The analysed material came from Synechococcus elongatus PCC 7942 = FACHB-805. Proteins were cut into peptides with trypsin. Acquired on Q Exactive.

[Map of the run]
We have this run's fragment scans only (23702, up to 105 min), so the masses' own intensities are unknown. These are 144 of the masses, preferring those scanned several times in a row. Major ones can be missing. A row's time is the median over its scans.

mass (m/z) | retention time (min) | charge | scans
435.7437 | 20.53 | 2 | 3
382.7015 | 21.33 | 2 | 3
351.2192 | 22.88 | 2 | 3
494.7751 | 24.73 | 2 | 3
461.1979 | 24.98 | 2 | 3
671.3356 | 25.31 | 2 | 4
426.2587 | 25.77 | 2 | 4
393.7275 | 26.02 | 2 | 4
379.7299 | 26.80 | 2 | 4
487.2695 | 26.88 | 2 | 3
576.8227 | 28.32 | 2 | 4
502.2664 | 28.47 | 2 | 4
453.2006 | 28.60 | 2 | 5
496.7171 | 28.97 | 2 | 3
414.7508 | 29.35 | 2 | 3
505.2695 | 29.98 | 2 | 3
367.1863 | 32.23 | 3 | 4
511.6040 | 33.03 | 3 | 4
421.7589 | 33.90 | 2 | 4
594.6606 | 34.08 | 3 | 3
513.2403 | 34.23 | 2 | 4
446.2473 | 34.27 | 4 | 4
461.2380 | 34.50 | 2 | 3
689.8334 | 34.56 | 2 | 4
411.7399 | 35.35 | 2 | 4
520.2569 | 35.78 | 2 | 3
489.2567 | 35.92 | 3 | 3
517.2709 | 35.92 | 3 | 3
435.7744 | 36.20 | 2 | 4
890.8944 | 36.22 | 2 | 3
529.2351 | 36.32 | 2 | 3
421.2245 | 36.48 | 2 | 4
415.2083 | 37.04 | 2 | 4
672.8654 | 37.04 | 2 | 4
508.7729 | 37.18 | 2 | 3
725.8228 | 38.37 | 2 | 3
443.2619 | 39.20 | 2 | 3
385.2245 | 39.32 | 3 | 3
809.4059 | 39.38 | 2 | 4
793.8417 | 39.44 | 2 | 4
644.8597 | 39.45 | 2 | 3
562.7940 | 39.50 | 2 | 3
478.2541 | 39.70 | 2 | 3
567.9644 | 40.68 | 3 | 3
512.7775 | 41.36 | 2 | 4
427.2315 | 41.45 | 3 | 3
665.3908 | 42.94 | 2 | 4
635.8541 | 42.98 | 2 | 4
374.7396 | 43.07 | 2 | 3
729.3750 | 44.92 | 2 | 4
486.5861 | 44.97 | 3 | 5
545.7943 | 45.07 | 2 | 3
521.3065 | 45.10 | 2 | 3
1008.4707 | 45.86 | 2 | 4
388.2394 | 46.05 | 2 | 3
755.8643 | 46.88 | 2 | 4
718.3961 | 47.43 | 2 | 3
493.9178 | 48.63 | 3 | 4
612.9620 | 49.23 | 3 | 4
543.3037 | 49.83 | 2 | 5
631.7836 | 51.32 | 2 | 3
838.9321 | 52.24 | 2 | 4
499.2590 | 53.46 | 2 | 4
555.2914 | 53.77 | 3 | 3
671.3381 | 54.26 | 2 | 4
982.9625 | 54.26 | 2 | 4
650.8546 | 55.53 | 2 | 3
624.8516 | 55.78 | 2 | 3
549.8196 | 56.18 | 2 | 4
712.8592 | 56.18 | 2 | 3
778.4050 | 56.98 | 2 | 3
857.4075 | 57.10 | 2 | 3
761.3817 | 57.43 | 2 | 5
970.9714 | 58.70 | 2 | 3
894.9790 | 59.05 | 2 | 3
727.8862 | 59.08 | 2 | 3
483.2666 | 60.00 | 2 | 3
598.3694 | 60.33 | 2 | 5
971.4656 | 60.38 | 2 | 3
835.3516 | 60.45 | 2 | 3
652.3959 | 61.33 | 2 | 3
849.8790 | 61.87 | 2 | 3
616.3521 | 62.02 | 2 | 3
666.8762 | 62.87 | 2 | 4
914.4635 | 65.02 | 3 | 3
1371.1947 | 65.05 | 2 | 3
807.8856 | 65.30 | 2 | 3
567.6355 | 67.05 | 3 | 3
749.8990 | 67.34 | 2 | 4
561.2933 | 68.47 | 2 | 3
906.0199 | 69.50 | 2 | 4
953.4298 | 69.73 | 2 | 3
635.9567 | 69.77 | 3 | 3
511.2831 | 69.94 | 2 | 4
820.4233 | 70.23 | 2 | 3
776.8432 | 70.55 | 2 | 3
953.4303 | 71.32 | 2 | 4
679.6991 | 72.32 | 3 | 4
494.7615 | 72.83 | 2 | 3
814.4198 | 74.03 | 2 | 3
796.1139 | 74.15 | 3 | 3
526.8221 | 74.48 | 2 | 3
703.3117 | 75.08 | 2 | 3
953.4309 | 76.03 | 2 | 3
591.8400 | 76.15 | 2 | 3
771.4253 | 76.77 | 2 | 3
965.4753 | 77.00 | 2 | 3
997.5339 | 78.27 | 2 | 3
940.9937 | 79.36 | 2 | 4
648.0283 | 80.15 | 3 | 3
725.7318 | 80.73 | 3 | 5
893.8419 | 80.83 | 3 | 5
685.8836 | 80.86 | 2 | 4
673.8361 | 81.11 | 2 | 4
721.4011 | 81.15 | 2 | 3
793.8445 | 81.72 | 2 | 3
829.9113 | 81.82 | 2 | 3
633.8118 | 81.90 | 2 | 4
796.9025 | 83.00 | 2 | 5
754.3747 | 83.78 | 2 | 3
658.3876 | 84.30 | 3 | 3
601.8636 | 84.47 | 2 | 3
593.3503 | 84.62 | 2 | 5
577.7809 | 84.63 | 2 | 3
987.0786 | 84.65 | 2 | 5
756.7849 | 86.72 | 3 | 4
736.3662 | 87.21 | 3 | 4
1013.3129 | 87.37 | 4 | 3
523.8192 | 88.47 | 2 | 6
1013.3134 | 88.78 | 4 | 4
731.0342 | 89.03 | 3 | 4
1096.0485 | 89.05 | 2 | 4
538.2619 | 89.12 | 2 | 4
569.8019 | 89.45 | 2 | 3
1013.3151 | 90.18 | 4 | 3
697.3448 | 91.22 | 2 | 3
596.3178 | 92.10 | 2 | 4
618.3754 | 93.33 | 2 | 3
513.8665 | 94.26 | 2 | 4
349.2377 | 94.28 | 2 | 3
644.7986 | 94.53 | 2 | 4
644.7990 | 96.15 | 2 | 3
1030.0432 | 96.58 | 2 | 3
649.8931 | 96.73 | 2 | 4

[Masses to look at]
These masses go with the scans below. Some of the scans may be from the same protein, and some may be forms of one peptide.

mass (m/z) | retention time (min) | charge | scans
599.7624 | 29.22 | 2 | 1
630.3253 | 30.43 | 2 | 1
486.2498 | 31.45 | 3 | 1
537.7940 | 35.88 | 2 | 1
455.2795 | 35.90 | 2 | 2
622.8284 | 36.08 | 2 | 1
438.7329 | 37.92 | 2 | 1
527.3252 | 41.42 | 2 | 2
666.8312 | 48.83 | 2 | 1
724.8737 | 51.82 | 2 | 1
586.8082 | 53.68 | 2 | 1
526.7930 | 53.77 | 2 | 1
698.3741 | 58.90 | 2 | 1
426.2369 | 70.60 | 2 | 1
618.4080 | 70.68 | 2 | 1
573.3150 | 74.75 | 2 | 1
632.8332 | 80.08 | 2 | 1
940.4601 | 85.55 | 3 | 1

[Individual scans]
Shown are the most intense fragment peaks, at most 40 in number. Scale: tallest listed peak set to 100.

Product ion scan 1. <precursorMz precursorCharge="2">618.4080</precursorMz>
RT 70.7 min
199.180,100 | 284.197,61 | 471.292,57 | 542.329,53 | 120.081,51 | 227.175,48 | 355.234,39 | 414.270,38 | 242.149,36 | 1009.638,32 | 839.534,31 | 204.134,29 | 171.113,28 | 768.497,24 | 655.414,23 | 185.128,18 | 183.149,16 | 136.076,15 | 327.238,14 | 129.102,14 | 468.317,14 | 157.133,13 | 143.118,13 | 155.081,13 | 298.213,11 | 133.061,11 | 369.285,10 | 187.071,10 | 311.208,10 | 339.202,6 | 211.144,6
Likeliest peptide: LLGLALIAGPIGK, probability 99%
From: NAD(P)H dehydrogenase, subunit NdhF3 family (ndhF4, Q8VPV4)
Marked peaks:
y2	204.134
y4	414.270
y5	471.292
y6	542.329
y7	655.414
y8	768.497
y9	839.534
y11	1009.638
b2	227.175
b3	284.197
b5	468.317
y1-H2O	129.102
a2	199.180
int(LG-CO)	143.118
int(GP)	155.081
int(LA-CO)	157.133
int(LG)	171.113
int(PI-CO)	183.149
int(LA)	185.128
int(PI)	211.144
int(GLA)	242.149
int(LAL)	298.213
int(IAGP)	339.202
int(LGLA)	355.234

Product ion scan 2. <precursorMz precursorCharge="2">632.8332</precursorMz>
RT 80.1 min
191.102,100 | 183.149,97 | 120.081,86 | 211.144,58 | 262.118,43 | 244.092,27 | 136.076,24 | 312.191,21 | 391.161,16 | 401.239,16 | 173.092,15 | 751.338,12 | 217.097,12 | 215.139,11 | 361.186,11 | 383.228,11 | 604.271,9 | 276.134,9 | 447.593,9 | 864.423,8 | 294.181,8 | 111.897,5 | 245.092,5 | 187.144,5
Likeliest peptide: FNVDQFLPITA, probability 99%
From: Outer envelope membrane protein (Synpcc7942_0928, Q31PR1)
Marked peaks:
y2	191.102
y4	401.239
b2	262.118
b3	361.186
b5	604.271
b6	751.338
b7	864.423
y2-H2O	173.092
y4-H2O	383.228
b2-NH3	245.092
int(LP-CO)	183.149
int(IT-CO)	187.144
int(LP)	211.144
int(IT)	215.139
int(DQ)	244.092
int(QF)	276.134
int(PIT-H2O)	294.181
int(PIT)	312.191
int(DQF)	391.161
imm F	120.081

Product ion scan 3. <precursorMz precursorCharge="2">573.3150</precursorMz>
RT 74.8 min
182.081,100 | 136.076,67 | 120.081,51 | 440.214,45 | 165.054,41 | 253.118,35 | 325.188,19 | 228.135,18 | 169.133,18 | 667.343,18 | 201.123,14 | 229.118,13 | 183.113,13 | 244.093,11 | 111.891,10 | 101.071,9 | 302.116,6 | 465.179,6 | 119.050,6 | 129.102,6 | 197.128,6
Likeliest peptide: LNPVQDLLAY, probability 99%
From: NAD(P)H dehydrogenase, subunit NdhF3 family (ndhF4, Q8VPV4)
Marked peaks:
y1	182.081
y2	253.118
b2	228.135
b3	325.188
b6	667.343
int(PV-CO)	169.133
int(PV)	197.128
int(DL-CO)	201.123
int(DL)	229.118
int(QD)	244.093
int(PVQD)	440.214
imm Q	101.071
imm Y	136.076

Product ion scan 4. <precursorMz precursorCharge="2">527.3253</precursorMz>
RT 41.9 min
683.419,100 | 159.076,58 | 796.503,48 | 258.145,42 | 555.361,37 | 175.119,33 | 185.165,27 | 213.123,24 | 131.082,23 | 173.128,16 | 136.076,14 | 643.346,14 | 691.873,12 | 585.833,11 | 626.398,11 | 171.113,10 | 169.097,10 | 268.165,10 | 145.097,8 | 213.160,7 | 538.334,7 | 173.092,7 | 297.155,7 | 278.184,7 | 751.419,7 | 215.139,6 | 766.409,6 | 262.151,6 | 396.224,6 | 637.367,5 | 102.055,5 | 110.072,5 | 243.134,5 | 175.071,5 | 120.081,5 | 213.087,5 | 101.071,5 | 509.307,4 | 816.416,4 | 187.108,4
Likeliest peptide: SAVIGAPAVIR, probability 99%
From: Outer envelope membrane protein (Synpcc7942_0928, Q31PR1)
Marked peaks:
y1	175.119
y5	555.361
y5^2	278.184
y6	626.398
y7	683.419
y8	796.503
b2	159.076
b3	258.145
y5-NH3	538.334
a2	131.082
int(AP)	169.097
int(AV)	171.113
int(VI-CO)	185.165
int(VI)	213.160
int(PAV)	268.165
int(GAPA)	297.155

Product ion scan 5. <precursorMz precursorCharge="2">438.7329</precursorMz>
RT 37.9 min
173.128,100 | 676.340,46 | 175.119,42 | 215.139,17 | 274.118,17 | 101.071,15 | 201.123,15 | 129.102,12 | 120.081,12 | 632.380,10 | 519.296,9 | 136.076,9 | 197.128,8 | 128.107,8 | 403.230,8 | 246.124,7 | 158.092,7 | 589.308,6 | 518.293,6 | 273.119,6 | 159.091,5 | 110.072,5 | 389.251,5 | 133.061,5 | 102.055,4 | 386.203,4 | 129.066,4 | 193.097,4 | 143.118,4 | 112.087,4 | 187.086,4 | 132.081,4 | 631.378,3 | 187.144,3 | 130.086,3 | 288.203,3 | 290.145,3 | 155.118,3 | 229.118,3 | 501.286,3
Likeliest peptide: TVSWIDR, probability 99%
From: NAD(P)H dehydrogenase, subunit NdhF3 family (ndhF4, Q8VPV4)
Marked peaks:
y1	175.119
y2	290.145
y3	403.230
y4	589.308
y5	676.340
b2	201.123
y1-NH3	158.092
y2-NH3	273.119
y3-NH3	386.203
a2	173.128
int(ID)	229.118
int(SW-CO)	246.124
int(SW)	274.118
imm R-NH3	112.087
imm W	159.091

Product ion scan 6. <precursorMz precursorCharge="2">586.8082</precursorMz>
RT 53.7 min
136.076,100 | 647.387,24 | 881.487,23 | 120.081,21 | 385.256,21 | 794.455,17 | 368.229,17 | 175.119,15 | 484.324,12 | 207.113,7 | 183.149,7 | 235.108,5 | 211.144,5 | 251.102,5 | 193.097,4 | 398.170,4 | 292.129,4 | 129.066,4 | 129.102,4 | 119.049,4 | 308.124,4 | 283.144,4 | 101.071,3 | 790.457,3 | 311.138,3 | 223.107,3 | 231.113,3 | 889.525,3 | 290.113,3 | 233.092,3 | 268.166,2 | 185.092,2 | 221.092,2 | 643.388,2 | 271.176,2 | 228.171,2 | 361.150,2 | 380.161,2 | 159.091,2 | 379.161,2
Likeliest peptide: AGYSFYVPIR, probability 99%
From: Outer envelope membrane protein (Synpcc7942_0928, Q31PR1)
Marked peaks:
y1	175.119
y3	385.256
y4	484.324
y5	647.387
y6	794.455
y7	881.487
b2	129.066
b3	292.129
b4	379.161
y2-NH3	271.176
y3-NH3	368.229
b4-H2O	361.150
a2	101.071
int(PI-CO)	183.149
int(GY-CO)	193.097
int(SF-CO)	207.113
int(PI)	211.144
int(GY)	221.092
int(YS-CO)	223.107
int(YS-H2O)	233.092
int(SF)	235.108
int(YS)	251.102
int(FY-CO)	283.144
int(GYS-H2O)	290.113
int(GYS)	308.124
int(FY)	311.138
int(YSF-H2O)	380.161
int(YSF)	398.170
imm F	120.081
imm Y	136.076

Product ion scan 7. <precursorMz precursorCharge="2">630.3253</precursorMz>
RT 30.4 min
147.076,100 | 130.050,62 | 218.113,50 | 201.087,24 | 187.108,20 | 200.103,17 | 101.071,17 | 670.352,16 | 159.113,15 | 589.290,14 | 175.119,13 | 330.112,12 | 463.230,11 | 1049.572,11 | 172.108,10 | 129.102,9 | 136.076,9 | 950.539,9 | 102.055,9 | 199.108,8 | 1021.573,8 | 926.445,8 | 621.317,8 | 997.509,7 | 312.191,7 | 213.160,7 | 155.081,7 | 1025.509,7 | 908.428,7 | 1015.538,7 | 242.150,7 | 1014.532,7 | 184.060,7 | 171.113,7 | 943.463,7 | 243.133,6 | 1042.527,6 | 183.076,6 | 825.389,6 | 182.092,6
Likeliest peptide: no confident match

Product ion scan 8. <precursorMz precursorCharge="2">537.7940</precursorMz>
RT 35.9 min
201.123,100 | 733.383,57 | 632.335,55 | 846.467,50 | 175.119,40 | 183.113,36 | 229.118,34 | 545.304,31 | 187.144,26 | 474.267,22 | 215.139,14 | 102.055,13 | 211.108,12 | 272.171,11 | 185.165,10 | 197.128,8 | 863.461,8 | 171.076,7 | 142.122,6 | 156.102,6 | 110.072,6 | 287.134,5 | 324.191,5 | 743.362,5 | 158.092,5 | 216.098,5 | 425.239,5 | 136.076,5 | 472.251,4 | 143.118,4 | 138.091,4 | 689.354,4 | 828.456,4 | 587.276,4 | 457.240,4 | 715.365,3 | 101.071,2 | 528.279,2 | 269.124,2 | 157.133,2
Likeliest peptide: EVLTSAGLER, probability 99%
From: Protein-export membrane protein SecF (secF, Q31RZ6)
Marked peaks:
y1	175.119
y4	474.267
y5	545.304
y6	632.335
y7	733.383
y8	846.467
b2	229.118
y1-NH3	158.092
y2-NH3	287.134
y4-NH3	457.240
y5-NH3	528.279
y8-H2O	828.456
b2-H2O	211.108
b3-H2O	324.191
b4-H2O	425.239
a1	102.055
a2	201.123
int(LT-CO)	187.144
int(LT-H2O)	197.128
int(LT)	215.139
int(SAG)	216.098

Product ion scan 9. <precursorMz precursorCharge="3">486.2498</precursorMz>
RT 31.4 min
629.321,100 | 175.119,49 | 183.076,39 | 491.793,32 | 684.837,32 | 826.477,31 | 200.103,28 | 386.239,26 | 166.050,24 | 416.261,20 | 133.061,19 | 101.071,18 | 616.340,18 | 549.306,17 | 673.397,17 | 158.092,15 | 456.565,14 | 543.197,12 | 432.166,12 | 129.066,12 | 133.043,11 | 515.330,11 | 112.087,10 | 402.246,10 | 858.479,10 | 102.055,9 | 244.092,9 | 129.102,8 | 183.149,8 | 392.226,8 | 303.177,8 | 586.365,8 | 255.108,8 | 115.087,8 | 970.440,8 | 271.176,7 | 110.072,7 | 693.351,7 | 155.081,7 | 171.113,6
Likeliest peptide: AQC(+57.02)DRPLEAGAIR, probability 99%
From: Protein-export membrane protein SecF (secF, Q31RZ6)
Marked peaks:
y1	175.119
y4	416.261
y6	616.340
y8	826.477
y9^2	491.793
y10^2	549.306
y11^2	629.321
y12^2	693.351
b2	200.103
b8	970.440
y1-NH3	158.092
y2-NH3	271.176
y12-NH3^2	684.837
b2-NH3	183.076
int(AG)	129.066
int(C(+57.02)DR)	432.166
imm Q	101.071
imm E	102.055
imm R-NH3	112.087
imm C(cam)	133.043

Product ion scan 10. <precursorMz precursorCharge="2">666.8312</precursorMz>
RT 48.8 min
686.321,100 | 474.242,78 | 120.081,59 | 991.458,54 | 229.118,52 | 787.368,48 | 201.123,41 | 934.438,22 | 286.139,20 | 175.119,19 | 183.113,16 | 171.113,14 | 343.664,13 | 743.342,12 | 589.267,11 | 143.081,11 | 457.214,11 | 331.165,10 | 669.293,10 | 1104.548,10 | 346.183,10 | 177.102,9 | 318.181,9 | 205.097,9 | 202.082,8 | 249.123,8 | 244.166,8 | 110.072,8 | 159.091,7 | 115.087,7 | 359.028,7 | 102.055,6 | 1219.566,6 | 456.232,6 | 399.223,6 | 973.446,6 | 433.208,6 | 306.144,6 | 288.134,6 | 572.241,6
Likeliest peptide: LDLGFTPDQGNR, probability 99%
From: Outer envelope membrane protein (Synpcc7942_0928, Q31PR1)
Marked peaks:
y1	175.119
y3	346.183
y4	474.242
y5	589.267
y6	686.321
y6^2	343.664
y7	787.368
y8	934.438
y9	991.458
y10	1104.548
y11	1219.566
b2	229.118
b4	399.223
y4-H2O	456.232
y4-NH3	457.214
y5-NH3	572.241
y6-NH3	669.293
y9-H2O	973.446
a2	201.123
int(LG)	171.113
int(GF-CO)	177.102
int(GF)	205.097
int(FT)	249.123
int(DLG)	286.139
int(GFT-H2O)	288.134
int(GFT)	306.144
int(LGF)	318.181
int(DLGF)	433.208
imm F	120.081

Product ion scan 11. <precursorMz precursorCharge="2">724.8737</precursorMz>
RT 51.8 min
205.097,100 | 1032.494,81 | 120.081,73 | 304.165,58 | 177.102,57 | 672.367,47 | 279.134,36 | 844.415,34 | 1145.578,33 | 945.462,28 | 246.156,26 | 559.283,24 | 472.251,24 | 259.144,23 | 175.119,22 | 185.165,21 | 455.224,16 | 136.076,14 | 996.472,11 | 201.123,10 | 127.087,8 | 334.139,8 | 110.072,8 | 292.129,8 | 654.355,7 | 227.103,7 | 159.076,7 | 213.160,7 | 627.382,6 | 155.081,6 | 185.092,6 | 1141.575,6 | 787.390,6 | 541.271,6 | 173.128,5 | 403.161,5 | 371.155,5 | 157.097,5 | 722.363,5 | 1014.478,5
Likeliest peptide: GFVISTGDLSPEAR, probability 99%
From: Protein-export membrane protein SecF (secF, Q31RZ6)
Marked peaks:
y1	175.119
y2	246.156
y4	472.251
y5	559.283
y6	672.367
y7	787.390
y8	844.415
y9	945.462
y10	1032.494
y11	1145.578
b2	205.097
b3	304.165
y4-NH3	455.224
y5-H2O	541.271
y6-H2O	654.355
y10-H2O	1014.478
a2	177.102
int(SP-CO)	157.097
int(TG)	159.076
int(IS-CO)	173.128
int(SP)	185.092
int(VI-CO)	185.165
int(IS)	201.123
int(VI)	213.160
int(PE)	227.103
imm F	120.081

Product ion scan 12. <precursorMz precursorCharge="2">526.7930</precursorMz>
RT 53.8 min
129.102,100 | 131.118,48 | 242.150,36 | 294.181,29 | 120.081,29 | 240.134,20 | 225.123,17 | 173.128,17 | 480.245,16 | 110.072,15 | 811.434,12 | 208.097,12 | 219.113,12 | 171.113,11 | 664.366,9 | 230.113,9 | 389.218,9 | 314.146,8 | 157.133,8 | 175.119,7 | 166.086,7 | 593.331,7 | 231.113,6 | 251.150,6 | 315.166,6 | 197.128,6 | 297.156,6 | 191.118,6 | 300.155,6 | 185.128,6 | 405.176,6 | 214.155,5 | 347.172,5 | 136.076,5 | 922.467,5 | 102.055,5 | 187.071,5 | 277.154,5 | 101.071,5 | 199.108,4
Likeliest peptide: IQFAIGEKF, probability 99%
From: Outer envelope membrane protein (Synpcc7942_0928, Q31PR1)
Marked peaks:
y1	166.086
y2	294.181
y4	480.245
y5	593.331
y6	664.366
y7	811.434
b2	242.150
b3	389.218
y2-NH3	277.154
y8-NH3	922.467
b2-NH3	225.123
a2	214.155
int(GEK-H2O)	297.156
int(IGE)	300.155
int(GEK)	315.166
int(QFA)	347.172
imm Q	101.071
imm E	102.055
imm F	120.081

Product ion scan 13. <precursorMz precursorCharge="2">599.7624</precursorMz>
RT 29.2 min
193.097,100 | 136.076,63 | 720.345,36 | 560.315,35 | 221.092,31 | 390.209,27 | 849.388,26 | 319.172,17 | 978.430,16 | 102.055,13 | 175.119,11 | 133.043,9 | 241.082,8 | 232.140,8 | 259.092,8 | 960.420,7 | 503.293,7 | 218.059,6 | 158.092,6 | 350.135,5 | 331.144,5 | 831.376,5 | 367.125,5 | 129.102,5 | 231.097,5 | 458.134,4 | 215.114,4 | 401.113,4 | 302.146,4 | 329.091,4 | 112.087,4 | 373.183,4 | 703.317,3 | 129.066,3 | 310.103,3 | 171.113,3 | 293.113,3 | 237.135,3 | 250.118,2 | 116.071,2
Likeliest peptide: GYEEC(+57.02)GLASGR, probability 99%
From: Outer envelope membrane protein (Synpcc7942_0928, Q31PR1)
Marked peaks:
y1	175.119
y2	232.140
y3	319.172
y4	390.209
y5	503.293
y6	560.315
y7	720.345
y8	849.388
y9	978.430
b2	221.092
b3	350.135
y1-NH3	158.092
y2-NH3	215.114
y3-NH3	302.146
y4-NH3	373.183
y7-NH3	703.317
y8-H2O	831.376
y9-H2O	960.420
a2	193.097
int(GL)	171.113
int(C(+57.02)G)	218.059
int(EE-CO)	231.097
int(EE-H2O)	241.082
int(EE)	259.092
int(YE)	293.113
int(C(+57.02)GL)	331.144
imm E	102.055
imm R-NH3	112.087
imm C(cam)	133.043
imm Y	136.076

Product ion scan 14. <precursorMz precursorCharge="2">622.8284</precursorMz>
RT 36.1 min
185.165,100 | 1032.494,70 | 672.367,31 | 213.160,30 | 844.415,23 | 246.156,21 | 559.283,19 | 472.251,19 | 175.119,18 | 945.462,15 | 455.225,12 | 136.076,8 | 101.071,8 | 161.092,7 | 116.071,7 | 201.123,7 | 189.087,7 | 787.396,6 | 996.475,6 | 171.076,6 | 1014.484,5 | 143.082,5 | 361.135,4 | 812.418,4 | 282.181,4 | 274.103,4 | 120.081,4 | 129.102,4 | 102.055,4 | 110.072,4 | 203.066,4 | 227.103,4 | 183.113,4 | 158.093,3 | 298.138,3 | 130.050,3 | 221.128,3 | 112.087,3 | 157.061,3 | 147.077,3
Relative to scan 11, this peptide measures about 204.09 Da lighter. Shared peaks include scan 11's y2, y4, y5, y6, y7, y8, y9 and y10.
Likeliest peptide: VISTGDLSPEAR, probability 99%
From: Protein-export membrane protein SecF (secF, Q31RZ6)
Marked peaks:
y1	175.119
y2	246.156
y4	472.251
y5	559.283
y6	672.367
y7	787.396
y8	844.415
y9	945.462
y10	1032.494
b2	213.160
y1-NH3	158.093
y4-NH3	455.225
y10-H2O	1014.484
b3-H2O	282.181
a2	185.165
int(ST-CO)	161.092
int(ST-H2O)	171.076
int(IS-H2O)	183.113
int(ST)	189.087
int(IS)	201.123
int(PE)	227.103
int(TGD)	274.103
int(PEA)	298.138
int(STGD)	361.135
imm E	102.055
imm R-NH3	112.087

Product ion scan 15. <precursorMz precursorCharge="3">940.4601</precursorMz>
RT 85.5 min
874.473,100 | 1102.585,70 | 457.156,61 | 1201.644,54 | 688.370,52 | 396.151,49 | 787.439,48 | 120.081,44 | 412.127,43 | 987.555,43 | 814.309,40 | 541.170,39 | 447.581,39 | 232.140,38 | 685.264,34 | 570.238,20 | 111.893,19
Likeliest peptide: ETNSLFPEDDIDEIVDLSVNQTLGR, probability 90%
From: Protein-export membrane protein SecF (secF, Q31RZ6)
Marked peaks:
y2	232.140
y6	688.370
y7	787.439
y8	874.473
y9	987.555
y10	1102.585
y11	1201.644
int(PEDD)	457.156
int(PEDDI)	570.238
int(PEDDID)	685.264
imm F	120.081

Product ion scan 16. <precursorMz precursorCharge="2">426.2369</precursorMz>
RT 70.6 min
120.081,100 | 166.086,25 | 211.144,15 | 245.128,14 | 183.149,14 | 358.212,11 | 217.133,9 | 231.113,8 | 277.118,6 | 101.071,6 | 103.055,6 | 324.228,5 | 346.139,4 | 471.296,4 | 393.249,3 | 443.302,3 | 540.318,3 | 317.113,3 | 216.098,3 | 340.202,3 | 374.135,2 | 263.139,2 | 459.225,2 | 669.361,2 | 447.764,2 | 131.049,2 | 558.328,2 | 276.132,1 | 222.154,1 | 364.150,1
Likeliest peptide: FPIISQF, probability 98%
From: Outer envelope membrane protein (Synpcc7942_0928, Q31PR1)
Marked peaks:
y1	166.086
b2	245.128
b3	358.212
b4	471.296
b5	558.328
y2-H2O	276.132
y2-NH3	277.118
y3-NH3	364.150
b3-H2O	340.202
b5-H2O	540.318
b6-NH3	669.361
a2	217.133
a4	443.302
int(PI-CO)	183.149
int(PI)	211.144
int(SQ)	216.098
int(PII)	324.228
imm Q	101.071
imm F	120.081

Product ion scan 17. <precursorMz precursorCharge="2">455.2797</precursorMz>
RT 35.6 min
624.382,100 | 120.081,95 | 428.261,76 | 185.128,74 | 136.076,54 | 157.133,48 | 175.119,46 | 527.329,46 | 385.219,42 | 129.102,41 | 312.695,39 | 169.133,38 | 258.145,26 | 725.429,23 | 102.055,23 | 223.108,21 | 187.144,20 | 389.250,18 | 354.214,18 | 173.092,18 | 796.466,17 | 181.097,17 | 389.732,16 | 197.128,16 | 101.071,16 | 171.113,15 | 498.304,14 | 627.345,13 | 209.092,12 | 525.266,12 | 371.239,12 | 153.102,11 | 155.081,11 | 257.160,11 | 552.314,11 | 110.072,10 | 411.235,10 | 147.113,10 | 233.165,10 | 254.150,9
Likeliest peptide: IATPVGPVR, probability 99%
From: Outer envelope membrane protein (Synpcc7942_0928, Q31PR1)
Marked peaks:
y1	175.119
y3	371.239
y4	428.261
y5	527.329
y6	624.382
y6^2	312.695
y7	725.429
y8	796.466
b2	185.128
y2-NH3	257.160
y3-NH3	354.214
y4-NH3	411.235
y8-H2O^2	389.732
a2	157.133
int(GP)	155.081
int(PV-CO)	169.133
int(AT)	173.092
int(PV)	197.128
int(PVG)	254.150

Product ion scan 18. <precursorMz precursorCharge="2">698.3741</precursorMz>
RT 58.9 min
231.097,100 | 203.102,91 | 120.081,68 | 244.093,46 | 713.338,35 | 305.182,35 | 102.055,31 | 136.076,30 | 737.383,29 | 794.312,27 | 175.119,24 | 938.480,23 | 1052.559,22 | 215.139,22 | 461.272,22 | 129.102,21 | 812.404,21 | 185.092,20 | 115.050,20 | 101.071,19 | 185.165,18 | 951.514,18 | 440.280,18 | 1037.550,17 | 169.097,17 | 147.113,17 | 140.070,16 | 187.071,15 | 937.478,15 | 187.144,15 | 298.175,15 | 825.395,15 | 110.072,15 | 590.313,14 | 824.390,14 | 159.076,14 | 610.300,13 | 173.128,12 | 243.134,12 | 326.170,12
Likeliest peptide: unknown

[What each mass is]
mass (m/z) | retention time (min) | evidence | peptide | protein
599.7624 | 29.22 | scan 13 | GYEEC(+57.02)GLASGR | Outer envelope membrane protein (Q31PR1)
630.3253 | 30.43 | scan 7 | unknown | -
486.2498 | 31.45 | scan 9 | AQC(+57.02)DRPLEAGAIR | secF
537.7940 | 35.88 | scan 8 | EVLTSAGLER | secF
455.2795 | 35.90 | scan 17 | IATPVGPVR | Outer envelope membrane protein (Q31PR1)
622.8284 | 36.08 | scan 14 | VISTGDLSPEAR | secF
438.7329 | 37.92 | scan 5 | TVSWIDR | ndhF4
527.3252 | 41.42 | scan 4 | SAVIGAPAVIR | Outer envelope membrane protein (Q31PR1)
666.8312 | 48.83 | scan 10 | LDLGFTPDQGNR | Outer envelope membrane protein (Q31PR1)
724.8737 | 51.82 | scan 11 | GFVISTGDLSPEAR | secF
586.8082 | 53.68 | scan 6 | AGYSFYVPIR | Outer envelope membrane protein (Q31PR1)
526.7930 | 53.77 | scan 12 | IQFAIGEKF | Outer envelope membrane protein (Q31PR1)
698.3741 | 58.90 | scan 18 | unknown | -
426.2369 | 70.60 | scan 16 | FPIISQF | Outer envelope membrane protein (Q31PR1)
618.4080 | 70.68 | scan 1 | LLGLALIAGPIGK | ndhF4
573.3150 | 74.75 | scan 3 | LNPVQDLLAY | ndhF4
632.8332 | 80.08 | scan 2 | FNVDQFLPITA | Outer envelope membrane protein (Q31PR1)
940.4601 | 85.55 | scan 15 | ETNSLFPEDDIDEIVDLSVNQTLGR | secF

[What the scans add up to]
- Scans 1, 3 and 5: 3 peptides of NAD(P)H dehydrogenase, subunit NdhF3 family (ndhF4, Q8VPV4). These scans cover residues 222-234, 528-537 and 559-565 of its 634 residues.
- Scans 2, 4, 6, 10, 12, 13, 16 and 17: 8 peptides of Outer envelope membrane protein (Synpcc7942_0928, Q31PR1). These scans cover residues 543-553, 563-572, 623-633, 644-650, 667-677 and 692-721 of its 721 residues.
- Scans 8, 9, 11, 14 and 15: 5 peptides of Protein-export membrane protein SecF (secF, Q31RZ6). These scans cover residues 59-81, 93-106 and 223-247 of its 314 residues.